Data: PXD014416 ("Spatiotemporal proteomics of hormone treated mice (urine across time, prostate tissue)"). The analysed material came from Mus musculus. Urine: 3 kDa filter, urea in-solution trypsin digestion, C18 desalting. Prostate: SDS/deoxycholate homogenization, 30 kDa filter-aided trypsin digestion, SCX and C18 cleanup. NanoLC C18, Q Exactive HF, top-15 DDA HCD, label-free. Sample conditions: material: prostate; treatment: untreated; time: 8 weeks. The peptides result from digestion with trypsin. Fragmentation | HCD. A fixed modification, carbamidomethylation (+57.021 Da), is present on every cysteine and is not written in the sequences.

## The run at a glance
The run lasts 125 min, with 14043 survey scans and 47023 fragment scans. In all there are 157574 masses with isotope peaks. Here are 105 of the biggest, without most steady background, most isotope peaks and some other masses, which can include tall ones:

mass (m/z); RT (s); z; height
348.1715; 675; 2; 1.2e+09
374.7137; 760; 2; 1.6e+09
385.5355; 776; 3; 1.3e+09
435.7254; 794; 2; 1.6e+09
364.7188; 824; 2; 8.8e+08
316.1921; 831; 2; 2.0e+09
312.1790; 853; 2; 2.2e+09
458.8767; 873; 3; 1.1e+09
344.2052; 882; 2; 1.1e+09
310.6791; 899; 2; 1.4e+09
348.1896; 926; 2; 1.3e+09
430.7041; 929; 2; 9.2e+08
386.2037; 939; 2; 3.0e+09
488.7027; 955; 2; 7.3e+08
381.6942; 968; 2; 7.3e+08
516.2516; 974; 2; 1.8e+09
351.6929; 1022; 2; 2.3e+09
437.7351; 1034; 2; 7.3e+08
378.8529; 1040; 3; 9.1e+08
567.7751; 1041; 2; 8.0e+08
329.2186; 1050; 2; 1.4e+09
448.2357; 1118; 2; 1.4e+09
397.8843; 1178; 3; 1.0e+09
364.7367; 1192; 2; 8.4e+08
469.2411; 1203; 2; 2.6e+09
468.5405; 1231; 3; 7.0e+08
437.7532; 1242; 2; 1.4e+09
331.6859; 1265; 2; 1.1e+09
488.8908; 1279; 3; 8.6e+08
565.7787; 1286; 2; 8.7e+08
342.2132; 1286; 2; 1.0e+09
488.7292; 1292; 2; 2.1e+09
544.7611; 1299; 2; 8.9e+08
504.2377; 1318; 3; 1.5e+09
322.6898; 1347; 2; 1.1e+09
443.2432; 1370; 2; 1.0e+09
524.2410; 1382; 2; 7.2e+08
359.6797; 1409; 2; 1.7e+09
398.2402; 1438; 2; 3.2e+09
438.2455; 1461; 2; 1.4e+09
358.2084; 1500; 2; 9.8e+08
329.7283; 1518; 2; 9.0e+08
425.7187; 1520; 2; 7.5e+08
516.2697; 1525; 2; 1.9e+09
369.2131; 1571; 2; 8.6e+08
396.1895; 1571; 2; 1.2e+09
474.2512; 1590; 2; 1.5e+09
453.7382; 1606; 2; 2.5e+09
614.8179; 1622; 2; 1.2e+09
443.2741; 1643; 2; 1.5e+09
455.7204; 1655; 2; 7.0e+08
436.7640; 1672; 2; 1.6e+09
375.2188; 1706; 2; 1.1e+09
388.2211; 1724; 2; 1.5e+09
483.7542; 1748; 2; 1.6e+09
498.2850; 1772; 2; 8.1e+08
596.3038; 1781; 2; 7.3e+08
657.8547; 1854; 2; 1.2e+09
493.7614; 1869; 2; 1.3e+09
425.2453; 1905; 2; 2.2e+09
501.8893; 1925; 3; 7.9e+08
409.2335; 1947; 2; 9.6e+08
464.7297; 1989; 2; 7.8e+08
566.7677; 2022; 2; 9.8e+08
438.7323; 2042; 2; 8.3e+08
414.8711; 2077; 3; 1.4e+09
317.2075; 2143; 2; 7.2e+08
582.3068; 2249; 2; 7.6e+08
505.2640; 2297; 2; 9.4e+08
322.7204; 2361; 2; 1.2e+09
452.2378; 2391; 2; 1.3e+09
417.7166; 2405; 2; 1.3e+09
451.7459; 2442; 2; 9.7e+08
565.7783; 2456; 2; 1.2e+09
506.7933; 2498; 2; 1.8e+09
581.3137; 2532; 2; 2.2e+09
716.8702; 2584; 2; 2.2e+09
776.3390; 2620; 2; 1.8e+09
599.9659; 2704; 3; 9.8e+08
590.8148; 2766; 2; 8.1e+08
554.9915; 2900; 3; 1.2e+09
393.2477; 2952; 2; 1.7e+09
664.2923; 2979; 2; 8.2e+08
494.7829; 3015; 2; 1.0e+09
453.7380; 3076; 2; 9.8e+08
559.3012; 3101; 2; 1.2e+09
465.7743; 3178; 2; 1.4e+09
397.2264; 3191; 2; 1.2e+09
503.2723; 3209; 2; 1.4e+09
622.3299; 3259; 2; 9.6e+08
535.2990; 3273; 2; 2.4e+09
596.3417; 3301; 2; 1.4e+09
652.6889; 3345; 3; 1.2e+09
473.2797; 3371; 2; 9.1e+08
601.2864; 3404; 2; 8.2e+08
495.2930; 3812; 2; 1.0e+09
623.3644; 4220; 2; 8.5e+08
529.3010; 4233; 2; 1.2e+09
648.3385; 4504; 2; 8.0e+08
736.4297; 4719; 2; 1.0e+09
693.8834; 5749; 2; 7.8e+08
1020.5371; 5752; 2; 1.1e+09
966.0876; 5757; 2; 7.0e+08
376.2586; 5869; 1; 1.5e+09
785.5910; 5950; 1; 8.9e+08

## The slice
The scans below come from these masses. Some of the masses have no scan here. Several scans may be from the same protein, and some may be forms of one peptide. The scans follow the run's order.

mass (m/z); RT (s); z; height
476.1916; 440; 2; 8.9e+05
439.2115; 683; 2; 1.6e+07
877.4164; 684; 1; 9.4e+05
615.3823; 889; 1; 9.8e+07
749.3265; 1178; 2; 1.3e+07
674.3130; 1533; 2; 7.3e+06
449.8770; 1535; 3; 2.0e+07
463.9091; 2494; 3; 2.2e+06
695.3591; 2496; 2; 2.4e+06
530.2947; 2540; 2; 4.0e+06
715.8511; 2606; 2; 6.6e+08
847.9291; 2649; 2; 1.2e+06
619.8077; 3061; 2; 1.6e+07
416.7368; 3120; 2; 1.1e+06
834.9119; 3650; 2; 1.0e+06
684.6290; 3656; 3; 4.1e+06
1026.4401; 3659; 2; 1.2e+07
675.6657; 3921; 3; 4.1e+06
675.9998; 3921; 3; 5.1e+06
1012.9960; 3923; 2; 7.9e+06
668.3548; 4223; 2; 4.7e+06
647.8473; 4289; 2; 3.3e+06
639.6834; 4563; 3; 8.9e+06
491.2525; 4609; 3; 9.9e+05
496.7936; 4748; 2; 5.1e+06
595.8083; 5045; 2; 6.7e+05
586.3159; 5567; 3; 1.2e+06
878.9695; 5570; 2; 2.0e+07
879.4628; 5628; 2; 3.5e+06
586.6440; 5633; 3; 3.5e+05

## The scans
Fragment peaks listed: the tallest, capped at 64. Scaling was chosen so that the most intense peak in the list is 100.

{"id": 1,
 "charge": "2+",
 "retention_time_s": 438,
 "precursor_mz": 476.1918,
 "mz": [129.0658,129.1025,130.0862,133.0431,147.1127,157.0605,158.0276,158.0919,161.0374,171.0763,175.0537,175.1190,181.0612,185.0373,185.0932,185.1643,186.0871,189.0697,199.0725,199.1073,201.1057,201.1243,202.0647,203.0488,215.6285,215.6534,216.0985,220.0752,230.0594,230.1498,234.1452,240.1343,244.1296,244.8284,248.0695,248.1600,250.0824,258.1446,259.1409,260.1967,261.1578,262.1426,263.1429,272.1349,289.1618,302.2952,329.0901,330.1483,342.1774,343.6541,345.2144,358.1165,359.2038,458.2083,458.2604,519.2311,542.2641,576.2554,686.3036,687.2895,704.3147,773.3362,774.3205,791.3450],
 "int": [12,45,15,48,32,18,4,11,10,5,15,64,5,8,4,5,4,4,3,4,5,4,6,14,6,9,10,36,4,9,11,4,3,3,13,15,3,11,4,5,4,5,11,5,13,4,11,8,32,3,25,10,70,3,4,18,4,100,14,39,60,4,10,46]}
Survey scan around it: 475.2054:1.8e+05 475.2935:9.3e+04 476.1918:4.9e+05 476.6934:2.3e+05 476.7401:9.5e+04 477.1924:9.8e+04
Call: CSQGCPSR
Probability: 99%
Other possibilities: none found
From: Scavenger receptor cysteine-rich domain-containing protein DMBT1 (Cdcp3, A0A1L1SUH6)
Labelled peaks: a1 133.0431, y1-NH3 158.0919, y1 175.1190, internal-PS 185.0932, internal-QG 186.0871, internal-SQ 216.0985, a2 220.0752, b2-H2O 230.0594, b2 248.0695, y3-NH3 342.1774, y6-H2O++ 343.6541, b3-H2O 358.1165, y3 359.2038, y4 519.2311, y5 576.2554, y6-H2O 686.3036, y6-NH3 687.2895, y6 704.3147, y7-H2O 773.3362, y7-NH3 774.3205, y7 791.3450

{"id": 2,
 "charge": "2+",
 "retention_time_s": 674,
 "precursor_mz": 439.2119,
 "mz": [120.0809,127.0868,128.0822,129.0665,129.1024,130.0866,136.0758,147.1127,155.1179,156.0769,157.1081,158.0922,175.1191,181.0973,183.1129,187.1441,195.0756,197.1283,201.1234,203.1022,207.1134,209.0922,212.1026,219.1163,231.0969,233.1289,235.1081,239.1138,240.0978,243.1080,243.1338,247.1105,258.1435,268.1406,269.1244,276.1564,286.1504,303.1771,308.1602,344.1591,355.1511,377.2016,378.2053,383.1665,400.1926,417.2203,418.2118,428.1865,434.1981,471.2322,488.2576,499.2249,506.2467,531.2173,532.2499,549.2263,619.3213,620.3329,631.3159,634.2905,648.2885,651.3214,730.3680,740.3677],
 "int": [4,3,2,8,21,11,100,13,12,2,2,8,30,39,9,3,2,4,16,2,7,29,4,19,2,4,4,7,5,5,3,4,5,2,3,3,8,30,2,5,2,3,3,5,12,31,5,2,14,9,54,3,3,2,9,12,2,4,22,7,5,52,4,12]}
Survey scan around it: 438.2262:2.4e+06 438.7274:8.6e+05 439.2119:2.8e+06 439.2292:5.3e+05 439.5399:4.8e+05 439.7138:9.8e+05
Call: EPYANQR
Probability: 98%
Other possibilities: none found
From: Scavenger receptor cysteine-rich domain-containing protein DMBT1 (Cdcp3, A0A1L1SUH6)
Labelled peaks: Imm-Y 136.0758, y1-H2O 157.1081, y1-NH3 158.0922, y1 175.1191, internal-YA-CO 207.1134, b2-H2O 209.0922, internal-YA 235.1081, internal-NQ 243.1080, y2-NH3 286.1504, y2 303.1771, y3-NH3 400.1926, y3 417.2203, y4-NH3 471.2322, y4 488.2576, y5-NH3 634.2905, y5 651.3214

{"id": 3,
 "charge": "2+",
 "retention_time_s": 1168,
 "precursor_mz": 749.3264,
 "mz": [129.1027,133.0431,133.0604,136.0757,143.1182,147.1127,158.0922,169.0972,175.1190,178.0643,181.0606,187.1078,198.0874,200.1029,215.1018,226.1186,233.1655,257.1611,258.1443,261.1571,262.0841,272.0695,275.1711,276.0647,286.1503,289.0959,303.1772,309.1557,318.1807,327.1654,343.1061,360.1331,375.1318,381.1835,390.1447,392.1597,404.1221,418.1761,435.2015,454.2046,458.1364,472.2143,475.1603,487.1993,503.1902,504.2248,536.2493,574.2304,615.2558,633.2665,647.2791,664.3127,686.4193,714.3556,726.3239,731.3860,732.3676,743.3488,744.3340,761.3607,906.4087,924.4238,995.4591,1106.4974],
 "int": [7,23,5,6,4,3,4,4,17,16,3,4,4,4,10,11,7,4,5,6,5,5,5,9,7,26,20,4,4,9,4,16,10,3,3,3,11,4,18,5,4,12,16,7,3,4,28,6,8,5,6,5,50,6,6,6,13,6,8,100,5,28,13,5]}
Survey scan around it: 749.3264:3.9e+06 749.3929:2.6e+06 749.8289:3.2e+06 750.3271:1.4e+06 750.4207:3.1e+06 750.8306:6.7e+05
Call: VDCQAYPQTCQK
Probability: 99%
Other possibilities: none found
From: DnaJ homolog subfamily C member 10 (Dnajc10, Q9DC23)
Labelled peaks: y1-H2O 129.1027, Imm-C(cam) 133.0431, Imm-Y 136.0757, y1 147.1127, a2 187.1078, internal-QA 200.1029, b2 215.1018, internal-PQ 226.1186, y2-H2O 257.1611, y2-NH3 258.1443, internal-TC 262.0841, y2 275.1711, internal-DC 276.0647, internal-CQ 289.0959, internal-PQT-H2O 309.1557, internal-PQT 327.1654, internal-CQA 360.1331, b3 375.1318, y6++ 381.1835, internal-QTC 390.1447, internal-DCQ 404.1221, y3-NH3 418.1761, y3 435.2015, y7-NH3++ 454.2046, internal-DCQA 475.1603, internal-PQTC 487.1993, b4 503.1902, y4 536.2493, b5 574.2304, internal-PQTCQ 615.2558, y5-NH3 647.2791, y5 664.3127, y6-H2O 743.3488, y6-NH3 744.3340, y6 761.3607, y7-H2O 906.4087, y7 924.4238, y8 995.4591, y9-NH3 1106.4974

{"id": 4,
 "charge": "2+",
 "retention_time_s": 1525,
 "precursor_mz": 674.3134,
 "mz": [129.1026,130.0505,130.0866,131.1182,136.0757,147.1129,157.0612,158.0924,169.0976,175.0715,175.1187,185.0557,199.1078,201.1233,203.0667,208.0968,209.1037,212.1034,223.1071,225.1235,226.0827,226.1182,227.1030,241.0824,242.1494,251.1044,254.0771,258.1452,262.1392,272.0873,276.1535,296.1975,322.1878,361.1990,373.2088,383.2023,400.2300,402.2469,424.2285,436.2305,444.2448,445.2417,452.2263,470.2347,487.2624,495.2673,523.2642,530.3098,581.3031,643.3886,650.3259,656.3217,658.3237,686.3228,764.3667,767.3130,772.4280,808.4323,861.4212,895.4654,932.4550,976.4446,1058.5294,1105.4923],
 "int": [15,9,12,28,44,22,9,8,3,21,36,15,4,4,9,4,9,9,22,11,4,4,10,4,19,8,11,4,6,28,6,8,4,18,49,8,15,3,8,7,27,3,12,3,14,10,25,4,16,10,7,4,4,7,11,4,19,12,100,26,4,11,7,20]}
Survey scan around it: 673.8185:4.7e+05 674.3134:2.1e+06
Call: DSSYSNLHAPEK
Probability: 99%
Other possibilities: none found
From: Scavenger receptor cysteine-rich domain-containing protein DMBT1 (Cdcp3, A0A1L1SUH6)
Labelled peaks: y1-H2O 129.1026, y1-NH3 130.0866, Imm-Y 136.0757, y1 147.1129, a2 175.0715, b2-H2O 185.0557, b2 203.0667, y2-H2O 258.1452, b3-H2O 272.0873, y2 276.1535, internal-LHA 322.1878, y3 373.2088, internal-NLHA 436.2305, y4 444.2448, internal-SNLH 452.2263, y5 581.3031, b7 767.3130, y7 808.4323, y8 895.4654, y9 1058.5294

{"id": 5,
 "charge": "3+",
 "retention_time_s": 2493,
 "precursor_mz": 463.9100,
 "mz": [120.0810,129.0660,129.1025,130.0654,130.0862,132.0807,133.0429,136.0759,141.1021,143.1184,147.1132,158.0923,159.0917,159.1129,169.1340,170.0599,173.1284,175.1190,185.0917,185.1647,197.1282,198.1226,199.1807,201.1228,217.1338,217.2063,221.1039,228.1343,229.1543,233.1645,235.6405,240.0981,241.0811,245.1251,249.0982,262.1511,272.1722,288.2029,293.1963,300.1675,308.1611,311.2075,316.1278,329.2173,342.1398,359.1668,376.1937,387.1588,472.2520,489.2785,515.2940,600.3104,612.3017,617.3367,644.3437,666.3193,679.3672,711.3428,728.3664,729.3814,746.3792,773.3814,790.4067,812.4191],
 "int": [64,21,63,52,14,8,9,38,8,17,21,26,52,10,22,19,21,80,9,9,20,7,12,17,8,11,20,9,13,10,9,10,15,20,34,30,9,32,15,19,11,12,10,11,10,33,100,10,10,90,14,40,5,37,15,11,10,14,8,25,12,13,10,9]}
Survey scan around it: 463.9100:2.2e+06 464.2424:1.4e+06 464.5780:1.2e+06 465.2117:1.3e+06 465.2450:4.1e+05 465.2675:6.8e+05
Call: KSIWEEQINSR
Probability: 99%
Other possibilities: none found
From: DnaJ homolog subfamily C member 10 (Dnajc10, Q9DC23)
Labelled peaks: y1-NH3 158.0923, Imm-W 159.0917, internal-SI-CO 173.1284, y1 175.1190, b2-H2O 198.1226, internal-SI 201.1228, internal-IN 228.1343, y2-NH3 245.1251, y2 262.1511, y5-H2O++ 300.1675, b3-H2O 311.2075, internal-WE 316.1278, b3 329.2173, y3-NH3 359.1668, y3 376.1937, y4-NH3 472.2520, y4 489.2785, b4 515.2940, y5-NH3 600.3104, y5 617.3367, b5 644.3437, y6-H2O 728.3664, y6 746.3792, b6 773.3814

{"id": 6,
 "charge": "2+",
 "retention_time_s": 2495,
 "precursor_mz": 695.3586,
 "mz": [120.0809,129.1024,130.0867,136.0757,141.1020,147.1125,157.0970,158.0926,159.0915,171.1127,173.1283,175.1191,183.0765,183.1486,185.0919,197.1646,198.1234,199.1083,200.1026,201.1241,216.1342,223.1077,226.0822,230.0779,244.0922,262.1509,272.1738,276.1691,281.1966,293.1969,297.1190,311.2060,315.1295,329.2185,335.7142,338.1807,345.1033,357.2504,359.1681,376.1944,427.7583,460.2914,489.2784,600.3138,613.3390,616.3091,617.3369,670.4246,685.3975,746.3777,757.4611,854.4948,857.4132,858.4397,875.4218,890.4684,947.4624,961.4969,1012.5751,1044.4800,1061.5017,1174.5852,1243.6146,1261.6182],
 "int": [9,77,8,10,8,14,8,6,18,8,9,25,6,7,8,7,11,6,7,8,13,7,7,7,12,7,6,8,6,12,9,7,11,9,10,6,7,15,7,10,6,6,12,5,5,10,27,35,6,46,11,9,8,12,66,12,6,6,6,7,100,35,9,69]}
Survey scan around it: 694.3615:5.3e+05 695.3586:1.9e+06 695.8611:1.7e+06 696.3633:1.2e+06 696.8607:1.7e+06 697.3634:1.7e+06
The same neutral mass as scan 5, at another charge and at about the same time. Recurring here: scan 5's b3, y1, y2, y3, y4, y5 and y6.
Call: KSIWEEQINSR
Probability: 99%
Other possibilities: none found
From: DnaJ homolog subfamily C member 10 (Dnajc10, Q9DC23)
Labelled peaks: y1-NH3 158.0926, Imm-W 159.0915, internal-SI-CO 173.1283, y1 175.1191, b2-H2O 198.1234, b2-NH3 199.1083, internal-SI 201.1241, b2 216.1342, y2 262.1509, b3-H2O 311.2060, b3 329.2185, y3-NH3 359.1681, y3 376.1944, y4 489.2784, y5-NH3 600.3138, y5 617.3369, y6 746.3777, y7-H2O 857.4132, y7 875.4218, y8-NH3 1044.4800, y8 1061.5017, y9 1174.5852, y10-H2O 1243.6146, y10 1261.6182

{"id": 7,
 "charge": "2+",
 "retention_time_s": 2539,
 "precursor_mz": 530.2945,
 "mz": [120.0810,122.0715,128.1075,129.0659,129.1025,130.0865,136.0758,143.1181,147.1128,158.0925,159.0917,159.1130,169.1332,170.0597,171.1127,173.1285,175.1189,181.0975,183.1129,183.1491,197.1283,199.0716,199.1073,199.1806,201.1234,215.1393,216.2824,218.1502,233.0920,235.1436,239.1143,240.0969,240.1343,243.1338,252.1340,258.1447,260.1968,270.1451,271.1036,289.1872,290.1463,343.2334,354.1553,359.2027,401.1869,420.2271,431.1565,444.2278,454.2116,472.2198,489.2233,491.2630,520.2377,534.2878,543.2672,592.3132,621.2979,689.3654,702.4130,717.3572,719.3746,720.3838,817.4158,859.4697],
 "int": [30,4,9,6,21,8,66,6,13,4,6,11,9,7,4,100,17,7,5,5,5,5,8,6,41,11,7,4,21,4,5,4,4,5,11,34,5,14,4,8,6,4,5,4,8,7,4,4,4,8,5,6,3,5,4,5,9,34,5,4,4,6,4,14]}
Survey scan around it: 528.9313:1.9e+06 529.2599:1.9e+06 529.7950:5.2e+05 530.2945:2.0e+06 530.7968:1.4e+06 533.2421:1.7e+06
Call: TVGLPTAMAAK
Probability: 99%
Other possibilities: none found
From: Alpha-aminoadipic semialdehyde synthase, mitochondrial (Aass, Q99K67)
Labelled peaks: y1-H2O 129.1025, y1-NH3 130.0865, internal-GL-CO 143.1181, y1 147.1128, internal-GL 171.1127, a2 173.1285, internal-PT-H2O 181.0975, b2-H2O 183.1129, internal-PT 199.1073, b2 201.1234, y2 218.1502, b3-H2O 240.1343, internal-PTA-H2O 252.1340, b3 258.1447, internal-PTA 270.1451, y3 289.1872, internal-PTAM 401.1869, y4 420.2271, internal-PTAMA 472.2198, y5 491.2630, y6 592.3132, y7 689.3654, y9 859.4697

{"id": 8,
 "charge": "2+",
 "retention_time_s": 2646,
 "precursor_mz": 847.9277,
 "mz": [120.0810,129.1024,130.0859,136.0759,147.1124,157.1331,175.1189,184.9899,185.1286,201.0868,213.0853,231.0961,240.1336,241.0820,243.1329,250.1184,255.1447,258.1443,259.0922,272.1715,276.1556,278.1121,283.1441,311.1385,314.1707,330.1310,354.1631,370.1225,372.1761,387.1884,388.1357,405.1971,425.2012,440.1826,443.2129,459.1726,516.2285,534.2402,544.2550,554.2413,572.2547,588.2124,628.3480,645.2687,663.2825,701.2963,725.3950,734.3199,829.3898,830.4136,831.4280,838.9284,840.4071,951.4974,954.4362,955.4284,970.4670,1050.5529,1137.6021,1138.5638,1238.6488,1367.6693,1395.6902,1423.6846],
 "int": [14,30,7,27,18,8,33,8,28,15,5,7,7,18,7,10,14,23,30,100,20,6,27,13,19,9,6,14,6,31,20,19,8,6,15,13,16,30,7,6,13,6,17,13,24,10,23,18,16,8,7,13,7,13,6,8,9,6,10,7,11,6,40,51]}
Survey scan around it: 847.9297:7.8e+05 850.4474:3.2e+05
Call: YFETSVSRPGLGEPR
Probability: 90%
Other possibilities: none found
From: H-2 class I histocompatibility antigen, Q10 alpha chain (H2-Q10, P01898)
Labelled peaks: Imm-F 120.0810, Imm-Y 136.0759, y1 175.1189, y2-NH3 255.1447, y2 272.1715, a2 283.1441, b2 311.1385, b3 440.1826, y6 628.3480, y7 725.3950, precursor-H2O++ 838.9284, y9-NH3 951.4974, b8 970.4670, y11-NH3 1137.6021, y12-NH3 1238.6488, a13 1395.6902, b13 1423.6846

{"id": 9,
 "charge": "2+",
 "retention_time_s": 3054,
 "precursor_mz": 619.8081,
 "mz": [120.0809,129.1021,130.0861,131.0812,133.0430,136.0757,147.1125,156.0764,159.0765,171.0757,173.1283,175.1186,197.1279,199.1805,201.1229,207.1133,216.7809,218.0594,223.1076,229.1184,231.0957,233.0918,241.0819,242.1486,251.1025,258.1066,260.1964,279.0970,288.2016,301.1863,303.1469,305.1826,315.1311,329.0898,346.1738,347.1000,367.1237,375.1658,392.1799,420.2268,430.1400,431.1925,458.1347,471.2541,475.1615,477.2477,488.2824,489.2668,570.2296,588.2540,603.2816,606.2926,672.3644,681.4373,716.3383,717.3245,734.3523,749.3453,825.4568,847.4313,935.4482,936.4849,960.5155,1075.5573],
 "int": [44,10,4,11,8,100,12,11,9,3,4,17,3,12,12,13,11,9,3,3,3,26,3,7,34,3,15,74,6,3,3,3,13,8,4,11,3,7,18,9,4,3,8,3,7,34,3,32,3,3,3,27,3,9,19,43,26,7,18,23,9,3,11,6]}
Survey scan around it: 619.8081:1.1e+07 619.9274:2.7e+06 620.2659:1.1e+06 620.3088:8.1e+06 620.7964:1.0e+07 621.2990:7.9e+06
Call: YDLIQEGCIK
Probability: 99%
Other possibilities: none found
From: Scavenger receptor cysteine-rich domain-containing protein DMBT1 (Cdcp3, A0A1L1SUH6)
Labelled peaks: y1-H2O 129.1021, y1-NH3 130.0861, Imm-C(cam) 133.0430, Imm-Y 136.0757, y1 147.1125, internal-DL-CO 201.1229, internal-GC 218.0594, internal-DL 229.1184, internal-IQ 242.1486, a2 251.1025, internal-QE 258.1066, y2 260.1964, b2 279.0970, internal-QEG 315.1311, internal-EGC-H2O 329.0898, internal-EGC 347.1000, b3 392.1799, y3 420.2268, internal-QEGC 475.1615, y4 477.2477, y5 606.2926, y6-H2O 716.3383, y6-NH3 717.3245, y6 734.3523, y7 847.4313, y8 960.5155

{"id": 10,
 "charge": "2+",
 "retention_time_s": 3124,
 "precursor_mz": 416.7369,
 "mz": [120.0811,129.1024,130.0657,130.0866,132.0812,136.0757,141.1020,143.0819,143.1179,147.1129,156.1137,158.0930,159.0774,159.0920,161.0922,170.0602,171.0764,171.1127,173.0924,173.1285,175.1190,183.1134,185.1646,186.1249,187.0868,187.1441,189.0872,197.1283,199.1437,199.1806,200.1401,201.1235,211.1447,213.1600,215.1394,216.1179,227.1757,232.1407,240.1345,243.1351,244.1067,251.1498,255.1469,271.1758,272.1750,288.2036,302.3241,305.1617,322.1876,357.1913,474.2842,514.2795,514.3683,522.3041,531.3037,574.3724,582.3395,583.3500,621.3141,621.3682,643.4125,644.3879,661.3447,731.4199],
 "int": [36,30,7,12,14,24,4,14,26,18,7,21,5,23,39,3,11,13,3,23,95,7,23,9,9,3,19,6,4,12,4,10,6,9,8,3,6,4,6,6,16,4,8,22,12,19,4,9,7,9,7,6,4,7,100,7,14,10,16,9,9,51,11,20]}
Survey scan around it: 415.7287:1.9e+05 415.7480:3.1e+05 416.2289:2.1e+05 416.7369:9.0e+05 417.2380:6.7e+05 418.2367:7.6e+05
Call: TSIGWLR
Probability: 99%
Other possibilities: none found
From: Dual E2 ubiquitin-conjugating enzyme/E3 ubiquitin-protein ligase BIRC6 (Birc6, O88738)
Labelled peaks: internal-IG-CO 143.1179, y1-NH3 158.0930, Imm-W 159.0920, a2 161.0922, b2-H2O 171.0764, internal-IG 171.1127, internal-SI-CO 173.1285, y1 175.1190, internal-SI-H2O 183.1134, b2 189.0872, internal-SI 201.1235, internal-GW 244.1067, y2-NH3 271.1758, y2 288.2036, internal-IGW 357.1913, y3 474.2842, y4-NH3 514.2795, y4 531.3037, y5 644.3879, y6 731.4199

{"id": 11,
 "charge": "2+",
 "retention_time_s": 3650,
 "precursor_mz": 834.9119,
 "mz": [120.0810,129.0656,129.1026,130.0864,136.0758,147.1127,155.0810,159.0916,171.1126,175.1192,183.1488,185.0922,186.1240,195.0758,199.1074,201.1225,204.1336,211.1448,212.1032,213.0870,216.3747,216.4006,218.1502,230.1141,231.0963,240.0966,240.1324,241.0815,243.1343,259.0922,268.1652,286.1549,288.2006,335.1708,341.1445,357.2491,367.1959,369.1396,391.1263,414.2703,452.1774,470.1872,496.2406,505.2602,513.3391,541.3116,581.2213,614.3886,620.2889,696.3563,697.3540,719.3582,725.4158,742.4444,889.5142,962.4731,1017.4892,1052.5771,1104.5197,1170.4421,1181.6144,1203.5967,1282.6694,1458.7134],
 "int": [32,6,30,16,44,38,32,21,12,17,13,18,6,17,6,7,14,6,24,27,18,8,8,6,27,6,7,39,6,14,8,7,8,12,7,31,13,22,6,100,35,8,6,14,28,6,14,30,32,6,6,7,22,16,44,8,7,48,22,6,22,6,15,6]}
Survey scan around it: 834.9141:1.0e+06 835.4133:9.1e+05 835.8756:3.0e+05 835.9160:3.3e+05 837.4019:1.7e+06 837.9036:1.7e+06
Call: EEQTEYFQTVGPLK
Probability: 99%
Other possibilities: none found
From: Scavenger receptor cysteine-rich domain-containing protein DMBT1 (Cdcp3, A0A1L1SUH6)
Labelled peaks: Imm-F 120.0810, y1-H2O 129.1026, y1-NH3 130.0864, Imm-Y 136.0758, y1 147.1127, internal-GP 155.0810, internal-PL-CO 183.1488, internal-TV 201.1225, internal-PL 211.1448, internal-QT-H2O 212.1032, internal-QT 230.1141, a2 231.0963, b2-H2O 241.0815, b2 259.0922, internal-GPL 268.1652, y3 357.2491, b3-H2O 369.1396, y4 414.2703, b4-H2O 470.1872, y5 513.3391, y6 614.3886, y12-NH3++ 697.3540, y7-NH3 725.4158, y7 742.4444, y8 889.5142, y9 1052.5771, y10 1181.6144, y11 1282.6694

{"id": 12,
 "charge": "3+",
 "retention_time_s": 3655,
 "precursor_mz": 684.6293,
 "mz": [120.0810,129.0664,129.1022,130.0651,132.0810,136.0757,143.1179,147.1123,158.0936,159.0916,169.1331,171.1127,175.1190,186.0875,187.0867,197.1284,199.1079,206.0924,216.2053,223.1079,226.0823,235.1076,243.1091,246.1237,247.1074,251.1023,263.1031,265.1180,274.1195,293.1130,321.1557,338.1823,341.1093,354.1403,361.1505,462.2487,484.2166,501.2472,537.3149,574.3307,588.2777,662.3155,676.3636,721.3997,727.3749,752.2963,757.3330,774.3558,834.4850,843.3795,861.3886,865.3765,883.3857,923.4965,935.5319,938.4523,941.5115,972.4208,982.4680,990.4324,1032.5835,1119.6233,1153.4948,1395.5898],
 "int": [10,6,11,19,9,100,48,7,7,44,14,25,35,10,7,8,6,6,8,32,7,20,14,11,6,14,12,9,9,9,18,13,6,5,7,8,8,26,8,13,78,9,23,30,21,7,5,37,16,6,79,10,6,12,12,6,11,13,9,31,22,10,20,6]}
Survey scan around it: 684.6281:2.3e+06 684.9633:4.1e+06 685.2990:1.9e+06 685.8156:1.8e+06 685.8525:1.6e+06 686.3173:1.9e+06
Call: GLEDNQGGQYESWSYYR
Probability: 99%
Other possibilities: none found
From: DnaJ homolog subfamily C member 10 (Dnajc10, Q9DC23)
Labelled peaks: Imm-Y 136.0757, a2 143.1179, y1-NH3 158.0936, Imm-W 159.0916, b2 171.1127, y1 175.1190, internal-QG 186.0875, internal-SY-CO 223.1079, internal-NQ 243.1091, internal-SW-CO 246.1237, internal-SY 251.1023, internal-YE-CO 265.1180, internal-SW 274.1195, internal-YE 293.1130, y2-NH3 321.1557, y2 338.1823, internal-SWS 361.1505, y3-NH3 484.2166, y3 501.2472, y4 588.2777, y5-NH3 757.3330, y5 774.3558, y6-H2O 843.3795, y6 861.3886, y7-H2O 972.4208, y7 990.4324, y8 1153.4948, y11 1395.5898

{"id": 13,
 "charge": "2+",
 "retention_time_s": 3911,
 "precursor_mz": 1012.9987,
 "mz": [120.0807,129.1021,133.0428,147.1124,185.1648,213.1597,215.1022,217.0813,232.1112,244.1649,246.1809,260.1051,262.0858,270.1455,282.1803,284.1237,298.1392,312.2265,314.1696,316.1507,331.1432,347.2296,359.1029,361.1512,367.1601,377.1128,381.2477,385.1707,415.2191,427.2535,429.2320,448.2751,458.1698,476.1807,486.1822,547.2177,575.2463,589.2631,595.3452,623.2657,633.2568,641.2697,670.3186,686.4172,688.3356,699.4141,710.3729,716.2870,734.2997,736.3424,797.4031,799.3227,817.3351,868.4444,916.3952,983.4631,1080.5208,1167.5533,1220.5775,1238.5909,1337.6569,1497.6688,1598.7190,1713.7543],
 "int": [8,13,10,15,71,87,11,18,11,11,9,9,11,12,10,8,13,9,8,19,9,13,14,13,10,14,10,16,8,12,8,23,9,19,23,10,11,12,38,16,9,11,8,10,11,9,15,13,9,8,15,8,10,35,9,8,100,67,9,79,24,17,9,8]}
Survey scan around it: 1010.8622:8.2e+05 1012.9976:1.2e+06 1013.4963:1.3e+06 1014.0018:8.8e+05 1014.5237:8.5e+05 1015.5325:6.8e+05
Call: LVVDTCVASPDASDFTTVK
Probability: 99%
Other possibilities: none found
From: Scavenger receptor cysteine-rich domain-containing protein DMBT1 (Cdcp3, A0A1L1SUH6)
Labelled peaks: Imm-F 120.0807, y1-H2O 129.1021, Imm-C(cam) 133.0428, y1 147.1124, a2 185.1648, b2 213.1597, internal-VD 215.1022, internal-DT 217.0813, internal-CV-CO 232.1112, y2 246.1809, internal-CV 260.1051, internal-TC 262.0858, internal-PDA 284.1237, internal-VDT-H2O 298.1392, b3 312.2265, internal-VVD 314.1696, internal-VDT 316.1507, internal-CVA 331.1432, y3 347.2296, internal-DTC-H2O 359.1029, internal-TCV 361.1512, internal-DTC 377.1128, internal-VVDT 415.2191, b4 427.2535, y4 448.2751, internal-VDTC 476.1807, internal-PDASD 486.1822, y5 595.3452, b6-H2O 670.3186, b6 688.3356, y6 710.3729, y7 797.4031, y8 868.4444, y9 983.4631, y10 1080.5208, y11 1167.5533, y12-H2O 1220.5775, y12 1238.5909, y13 1337.6569, y14 1497.6688, y15 1598.7190, y16 1713.7543

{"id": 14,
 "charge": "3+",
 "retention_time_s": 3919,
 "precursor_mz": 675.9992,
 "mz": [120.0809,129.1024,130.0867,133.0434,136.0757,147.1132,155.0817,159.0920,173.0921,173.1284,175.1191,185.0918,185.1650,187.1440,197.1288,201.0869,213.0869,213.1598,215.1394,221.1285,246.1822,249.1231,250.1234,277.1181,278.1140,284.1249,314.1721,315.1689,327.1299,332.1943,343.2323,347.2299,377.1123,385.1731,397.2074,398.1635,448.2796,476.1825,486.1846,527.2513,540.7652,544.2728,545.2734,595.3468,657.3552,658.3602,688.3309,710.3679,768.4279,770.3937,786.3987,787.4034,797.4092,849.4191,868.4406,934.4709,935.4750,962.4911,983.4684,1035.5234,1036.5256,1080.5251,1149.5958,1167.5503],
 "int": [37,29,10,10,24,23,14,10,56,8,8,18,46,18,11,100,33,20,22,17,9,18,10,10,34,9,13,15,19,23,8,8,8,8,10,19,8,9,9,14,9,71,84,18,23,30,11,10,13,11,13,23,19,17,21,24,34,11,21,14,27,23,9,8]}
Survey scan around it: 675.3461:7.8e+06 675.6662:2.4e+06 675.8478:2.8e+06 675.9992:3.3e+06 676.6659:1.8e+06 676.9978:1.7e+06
Call: LVVDTCVASPDASDFTTVK as its M+1 isotope
Probability: 99%
Other possibilities: none found
From: Scavenger receptor cysteine-rich domain-containing protein DMBT1 (Cdcp3, A0A1L1SUH6)
Labelled peaks: Imm-F 120.0809, y1-H2O 129.1024, y1-NH3 130.0867, Imm-C(cam) 133.0434, y1 147.1132, a2 185.1650, b2 213.1598, y2 246.1822, internal-PDA 284.1249, internal-VVD 314.1721, y3 347.2299, internal-DTC 377.1123, y4 448.2796, internal-VDTC 476.1825, internal-PDASD 486.1846, y10++ 540.7652, y5 595.3468, b6 688.3309, y6 710.3679, b7 787.4034, y7 797.4092, y8 868.4406, y9 983.4684, y10 1080.5251, y11 1167.5503

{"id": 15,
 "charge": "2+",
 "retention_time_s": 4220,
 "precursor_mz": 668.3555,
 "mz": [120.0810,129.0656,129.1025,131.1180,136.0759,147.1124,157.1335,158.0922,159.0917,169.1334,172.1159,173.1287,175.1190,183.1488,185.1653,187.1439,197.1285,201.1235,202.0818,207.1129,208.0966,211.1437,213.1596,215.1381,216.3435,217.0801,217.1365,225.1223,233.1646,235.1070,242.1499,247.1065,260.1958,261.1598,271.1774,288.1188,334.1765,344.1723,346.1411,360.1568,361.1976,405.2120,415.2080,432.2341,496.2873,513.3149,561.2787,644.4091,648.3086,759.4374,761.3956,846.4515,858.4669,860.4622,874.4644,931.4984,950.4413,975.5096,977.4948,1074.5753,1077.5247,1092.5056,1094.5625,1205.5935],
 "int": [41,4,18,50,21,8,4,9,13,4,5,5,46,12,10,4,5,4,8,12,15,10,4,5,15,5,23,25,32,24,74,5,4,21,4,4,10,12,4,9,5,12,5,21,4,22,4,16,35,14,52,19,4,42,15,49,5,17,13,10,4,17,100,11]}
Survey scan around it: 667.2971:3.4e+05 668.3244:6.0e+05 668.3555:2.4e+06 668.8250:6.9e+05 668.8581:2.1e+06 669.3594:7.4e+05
Call: LQYAVISEAWR
Probability: 99%
Other possibilities: none found
From: Lambda-crystallin homolog (Cryl1, Q99KP3)
Labelled peaks: Imm-Y 136.0759, y1-NH3 158.0922, Imm-W 159.0917, internal-IS-CO 173.1287, y1 175.1190, internal-VI-CO 185.1653, internal-IS 201.1235, internal-YA-CO 207.1129, internal-VI 213.1596, internal-SE 217.0801, b2-NH3 225.1223, internal-YA 235.1070, b2 242.1499, internal-SEA 288.1188, internal-YAV 334.1765, y2-NH3 344.1723, y2 361.1976, b3 405.2120, y3-NH3 415.2080, y3 432.2341, y4 561.2787, y5 648.3086, y6 761.3956, y7 860.4622, y8 931.4984, b9 975.5096, y9 1094.5625, y10-NH3 1205.5935

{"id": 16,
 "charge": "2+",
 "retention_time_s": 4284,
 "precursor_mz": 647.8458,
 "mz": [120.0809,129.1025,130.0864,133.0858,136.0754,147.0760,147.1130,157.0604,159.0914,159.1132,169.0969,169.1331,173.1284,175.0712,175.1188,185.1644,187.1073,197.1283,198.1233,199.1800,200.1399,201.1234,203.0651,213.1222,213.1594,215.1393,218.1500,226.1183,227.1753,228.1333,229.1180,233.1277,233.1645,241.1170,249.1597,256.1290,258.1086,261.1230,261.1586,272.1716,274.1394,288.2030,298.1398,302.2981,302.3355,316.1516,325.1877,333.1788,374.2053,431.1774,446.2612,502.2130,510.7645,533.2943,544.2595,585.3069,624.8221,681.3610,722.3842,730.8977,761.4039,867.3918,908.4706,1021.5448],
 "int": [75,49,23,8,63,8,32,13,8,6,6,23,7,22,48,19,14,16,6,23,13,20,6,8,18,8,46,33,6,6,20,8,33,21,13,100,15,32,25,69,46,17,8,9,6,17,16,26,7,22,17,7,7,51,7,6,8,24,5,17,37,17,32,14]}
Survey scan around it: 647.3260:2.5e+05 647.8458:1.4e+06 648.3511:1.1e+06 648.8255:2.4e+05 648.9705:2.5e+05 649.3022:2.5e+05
Call: SSVLFLN[+0.9840]SLDAK
Probability: 98%
Other possibilities: none found
From: DnaJ homolog subfamily C member 10 (Dnajc10, Q9DC23)
Labelled peaks: Imm-F 120.0809, y1-H2O 129.1025, y1-NH3 130.0864, a2 147.0760, y1 147.1130, b2-H2O 157.0604, internal-SV-CO 159.1132, internal-SV-H2O 169.0969, b2 175.0712, internal-VL-CO 185.1644, internal-SV 187.1073, y2-H2O 200.1399, y2-NH3 201.1234, internal-N[+0.9840]S 203.0651, internal-VL 213.1594, y2 218.1500, internal-LN[+0.9840] 229.1180, internal-LF-CO 233.1645, b3-H2O 256.1290, internal-LF 261.1586, b3 274.1394, y3-NH3 316.1516, y3 333.1788, internal-N[+0.9840]SLD 431.1774, y4 446.2612, y5 533.2943, y7 761.4039, y8 908.4706

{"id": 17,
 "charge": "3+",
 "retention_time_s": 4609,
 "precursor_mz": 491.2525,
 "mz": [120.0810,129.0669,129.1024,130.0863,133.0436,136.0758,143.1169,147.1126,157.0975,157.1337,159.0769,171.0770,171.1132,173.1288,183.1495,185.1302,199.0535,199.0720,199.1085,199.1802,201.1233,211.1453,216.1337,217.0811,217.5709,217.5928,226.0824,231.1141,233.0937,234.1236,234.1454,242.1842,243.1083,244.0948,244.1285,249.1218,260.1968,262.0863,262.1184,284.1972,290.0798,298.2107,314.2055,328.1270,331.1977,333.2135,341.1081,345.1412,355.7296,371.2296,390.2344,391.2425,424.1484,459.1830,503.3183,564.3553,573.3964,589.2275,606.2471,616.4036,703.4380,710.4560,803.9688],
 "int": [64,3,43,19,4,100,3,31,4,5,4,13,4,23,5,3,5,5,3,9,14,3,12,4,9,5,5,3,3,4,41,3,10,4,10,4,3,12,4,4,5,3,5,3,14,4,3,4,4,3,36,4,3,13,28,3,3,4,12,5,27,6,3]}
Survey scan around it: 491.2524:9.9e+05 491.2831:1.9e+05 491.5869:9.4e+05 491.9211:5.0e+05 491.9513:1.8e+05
Call: TDQNFYSLLGVSK
Probability: 99%
Other possibilities: none found
From: DnaJ homolog subfamily C member 10 (Dnajc10, Q9DC23)
Labelled peaks: Imm-F 120.0810, y1-H2O 129.1024, y1-NH3 130.0863, Imm-Y 136.0758, internal-LG-CO 143.1169, y1 147.1126, internal-GV 157.0975, internal-LG 171.1132, internal-SL-CO 173.1288, b2-H2O 199.0720, internal-SL 201.1233, y2-H2O 216.1337, b2 217.0811, internal-NF-CO 234.1236, y2 234.1454, internal-QN 243.1083, internal-DQ 244.0948, internal-GVS 244.1285, internal-NF 262.1184, internal-LLG 284.1972, internal-SLL 314.2055, y3 333.2135, b3 345.1412, internal-SLLG 371.2296, y4 390.2344, b4 459.1830, y5 503.3183, b5-NH3 589.2275, b5 606.2471, y6 616.4036, y7 703.4380

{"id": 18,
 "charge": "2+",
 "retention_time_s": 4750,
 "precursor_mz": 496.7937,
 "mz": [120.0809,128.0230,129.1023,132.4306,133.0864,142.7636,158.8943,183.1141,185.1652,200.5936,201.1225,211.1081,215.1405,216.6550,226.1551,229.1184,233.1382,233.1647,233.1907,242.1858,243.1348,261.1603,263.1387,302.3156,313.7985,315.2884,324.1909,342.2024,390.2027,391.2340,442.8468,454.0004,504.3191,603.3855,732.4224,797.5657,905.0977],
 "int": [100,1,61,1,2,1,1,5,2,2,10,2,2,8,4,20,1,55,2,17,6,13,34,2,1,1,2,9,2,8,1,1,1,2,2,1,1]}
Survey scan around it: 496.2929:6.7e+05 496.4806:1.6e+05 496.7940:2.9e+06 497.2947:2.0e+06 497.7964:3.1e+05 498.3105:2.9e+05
Call: no confident match

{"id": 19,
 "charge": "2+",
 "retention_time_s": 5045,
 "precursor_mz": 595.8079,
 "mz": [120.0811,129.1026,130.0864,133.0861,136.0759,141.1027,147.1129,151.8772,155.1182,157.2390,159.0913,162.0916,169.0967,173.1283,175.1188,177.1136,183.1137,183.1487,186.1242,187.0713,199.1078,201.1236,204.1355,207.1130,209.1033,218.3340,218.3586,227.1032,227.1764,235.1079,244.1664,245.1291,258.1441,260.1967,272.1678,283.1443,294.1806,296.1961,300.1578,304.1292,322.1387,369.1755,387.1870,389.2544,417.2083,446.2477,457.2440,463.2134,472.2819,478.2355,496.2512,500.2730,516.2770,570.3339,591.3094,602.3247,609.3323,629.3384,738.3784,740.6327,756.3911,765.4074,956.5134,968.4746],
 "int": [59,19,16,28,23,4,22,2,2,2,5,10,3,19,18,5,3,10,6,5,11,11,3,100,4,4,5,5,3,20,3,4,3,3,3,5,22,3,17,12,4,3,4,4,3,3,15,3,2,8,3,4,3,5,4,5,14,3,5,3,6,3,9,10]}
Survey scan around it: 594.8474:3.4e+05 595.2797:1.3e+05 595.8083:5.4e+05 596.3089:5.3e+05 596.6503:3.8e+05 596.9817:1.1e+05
Call: SFSLGEIYFK
Probability: 99%
Other possibilities: none found
From: Cation-independent mannose-6-phosphate receptor (Igf2r, Q07113)
Labelled peaks: Imm-F 120.0811, y1-H2O 129.1026, y1-NH3 130.0864, Imm-Y 136.0759, y1 147.1129, internal-SL-CO 173.1283, internal-SL-H2O 183.1137, internal-GE 187.0713, internal-SL 201.1236, a2 207.1130, b2 235.1079, internal-SLG 258.1441, y2 294.1806, internal-LGE 300.1578, b3-H2O 304.1292, b3 322.1387, internal-SLGE 387.1870, b4-H2O 417.2083, y3 457.2440, y4 570.3339, y6-H2O 738.3784, y6 756.3911, y8 956.5134
Apparently also in the isolation window: HASSILPITEFSDITR, charge 3, m/z 596.32; its peaks: y1 175.1188, b2 209.1033, b5 496.2512, y5 591.3094, b6 609.3323, y8 968.4746

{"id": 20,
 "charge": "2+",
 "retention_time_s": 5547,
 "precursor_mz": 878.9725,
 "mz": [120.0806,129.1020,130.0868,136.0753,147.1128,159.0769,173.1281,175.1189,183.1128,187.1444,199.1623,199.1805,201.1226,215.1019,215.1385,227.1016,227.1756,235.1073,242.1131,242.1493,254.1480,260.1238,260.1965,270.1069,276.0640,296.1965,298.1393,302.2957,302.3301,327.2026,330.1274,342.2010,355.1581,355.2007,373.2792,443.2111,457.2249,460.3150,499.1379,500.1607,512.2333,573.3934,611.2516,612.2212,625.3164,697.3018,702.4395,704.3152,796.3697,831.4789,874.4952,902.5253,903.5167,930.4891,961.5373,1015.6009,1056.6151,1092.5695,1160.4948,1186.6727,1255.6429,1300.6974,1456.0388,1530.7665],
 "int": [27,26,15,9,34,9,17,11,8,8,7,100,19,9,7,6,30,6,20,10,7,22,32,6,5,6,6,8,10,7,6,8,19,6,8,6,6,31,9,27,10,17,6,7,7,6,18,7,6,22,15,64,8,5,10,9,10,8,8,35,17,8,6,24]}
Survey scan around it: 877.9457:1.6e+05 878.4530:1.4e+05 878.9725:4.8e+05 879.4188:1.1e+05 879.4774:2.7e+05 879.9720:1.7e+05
Call: LLDDNGNIAEELSILK
Probability: 99%
Other possibilities: none found
From: Selenoprotein F (Selenof, Q9ERR7)
Labelled peaks: y1-H2O 129.1020, y1-NH3 130.0868, y1 147.1128, internal-LS-CO 173.1281, internal-LS-H2O 183.1128, a2 199.1805, internal-LS 201.1226, b2 227.1756, y2 260.1965, internal-AEE 330.1274, b3 342.2010, y3 373.2792, internal-IAEE 443.2111, b4 457.2249, y4 460.3150, y5 573.3934, y6 702.4395, y7 831.4789, y8 902.5253, y9 1015.6009, y11 1186.6727, y12 1300.6974, y14 1530.7665

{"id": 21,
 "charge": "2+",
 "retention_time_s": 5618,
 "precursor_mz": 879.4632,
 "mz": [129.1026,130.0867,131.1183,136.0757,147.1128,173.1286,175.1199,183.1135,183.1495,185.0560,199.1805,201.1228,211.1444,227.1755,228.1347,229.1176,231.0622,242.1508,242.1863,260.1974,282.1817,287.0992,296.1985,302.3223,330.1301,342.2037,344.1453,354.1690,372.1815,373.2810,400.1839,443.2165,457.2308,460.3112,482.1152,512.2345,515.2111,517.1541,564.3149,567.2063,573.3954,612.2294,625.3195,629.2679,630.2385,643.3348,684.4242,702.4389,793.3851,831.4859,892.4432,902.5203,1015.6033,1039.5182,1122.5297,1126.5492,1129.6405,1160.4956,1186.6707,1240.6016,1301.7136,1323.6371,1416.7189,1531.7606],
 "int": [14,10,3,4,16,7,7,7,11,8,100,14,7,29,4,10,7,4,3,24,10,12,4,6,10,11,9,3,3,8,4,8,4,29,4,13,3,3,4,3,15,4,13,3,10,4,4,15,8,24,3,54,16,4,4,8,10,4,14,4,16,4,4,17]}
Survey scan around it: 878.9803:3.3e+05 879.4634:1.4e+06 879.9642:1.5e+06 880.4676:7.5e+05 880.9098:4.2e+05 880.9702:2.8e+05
Compared with scan 20, this peptide measures about 0.98 Da heavier. Shared peaks include that scan's y3, y4, y5, y6, y7, y8, y9 and y11. Moved by the same mass: scan 20's y14 to 1531.7606.
Call: LLDDN[+0.9840]GNIAEELSILK
Probability: 99%
Other possibilities: none found
From: Selenoprotein F (Selenof, Q9ERR7)
Labelled peaks: y1-H2O 129.1026, y1-NH3 130.0867, y1 147.1128, internal-LS-CO 173.1286, internal-LS-H2O 183.1135, a2 199.1805, internal-LS 201.1228, b2 227.1755, internal-NI 228.1347, internal-LD 229.1176, internal-DD 231.0622, y2-H2O 242.1863, y2 260.1974, internal-N[+0.9840]GN 287.0992, internal-AEE 330.1301, b3 342.2037, internal-LDD 344.1453, y3 373.2810, internal-N[+0.9840]GNI 400.1839, internal-IAEE 443.2165, b4 457.2308, y4 460.3112, y5 573.3954, b6 629.2679, y6-H2O 684.4242, y6 702.4389, y7 831.4859, y8 902.5203, y9 1015.6033, y10 1129.6405, y11 1186.6707, y12 1301.7136, y13 1416.7189, y14 1531.7606

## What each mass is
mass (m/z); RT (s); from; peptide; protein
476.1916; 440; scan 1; CSQGCPSR; Cdcp3
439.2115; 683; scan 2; EPYANQR; Cdcp3
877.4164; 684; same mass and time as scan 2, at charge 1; EPYANQR; Cdcp3
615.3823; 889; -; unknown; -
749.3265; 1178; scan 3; VDCQAYPQTCQK; Dnajc10
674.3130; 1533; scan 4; DSSYSNLHAPEK; Cdcp3
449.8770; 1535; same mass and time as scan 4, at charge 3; DSSYSNLHAPEK; Cdcp3
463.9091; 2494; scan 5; KSIWEEQINSR; Dnajc10
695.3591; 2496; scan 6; KSIWEEQINSR; Dnajc10
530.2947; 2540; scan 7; TVGLPTAMAAK; Aass
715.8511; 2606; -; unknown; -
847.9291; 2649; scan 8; YFETSVSRPGLGEPR; H2-Q10
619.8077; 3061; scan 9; YDLIQEGCIK; Cdcp3
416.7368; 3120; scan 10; TSIGWLR; Birc6
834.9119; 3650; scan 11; EEQTEYFQTVGPLK; Cdcp3
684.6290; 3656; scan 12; GLEDNQGGQYESWSYYR; Dnajc10
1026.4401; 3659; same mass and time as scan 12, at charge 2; GLEDNQGGQYESWSYYR; Dnajc10
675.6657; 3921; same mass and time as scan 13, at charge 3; LVVDTCVASPDASDFTTVK; Cdcp3
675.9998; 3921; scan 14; LVVDTCVASPDASDFTTVK as its M+1 isotope; Cdcp3
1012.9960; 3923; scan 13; LVVDTCVASPDASDFTTVK; Cdcp3
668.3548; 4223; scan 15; LQYAVISEAWR; Cryl1
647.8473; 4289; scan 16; SSVLFLN[+0.9840]SLDAK; Dnajc10
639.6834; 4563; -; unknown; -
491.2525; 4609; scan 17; TDQNFYSLLGVSK; Dnajc10
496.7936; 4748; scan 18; unknown; -
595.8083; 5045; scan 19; SFSLGEIYFK; Igf2r
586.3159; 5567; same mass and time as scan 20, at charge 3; LLDDNGNIAEELSILK; Selenof
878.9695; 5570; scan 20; LLDDNGNIAEELSILK; Selenof
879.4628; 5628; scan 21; LLDDN[+0.9840]GNIAEELSILK; Selenof
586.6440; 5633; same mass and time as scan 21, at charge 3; LLDDN[+0.9840]GNIAEELSILK; Selenof

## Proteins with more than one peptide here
- Scans 1, 2, 4, 9, 11, 13 and 14: 6 peptides of Scavenger receptor cysteine-rich domain-containing protein DMBT1 (Cdcp3, A0A1L1SUH6). These scans cover residues 2554-2560, 2578-2618, 2655-2662 and 2671-2684 of its 2696 residues.
- Scans 3, 5, 6, 12, 16 and 17: 5 peptides of DnaJ homolog subfamily C member 10 (Dnajc10, Q9DC23). These scans cover residues 32-44, 103-119, 326-337, 726-737 and 756-766 of its 793 residues.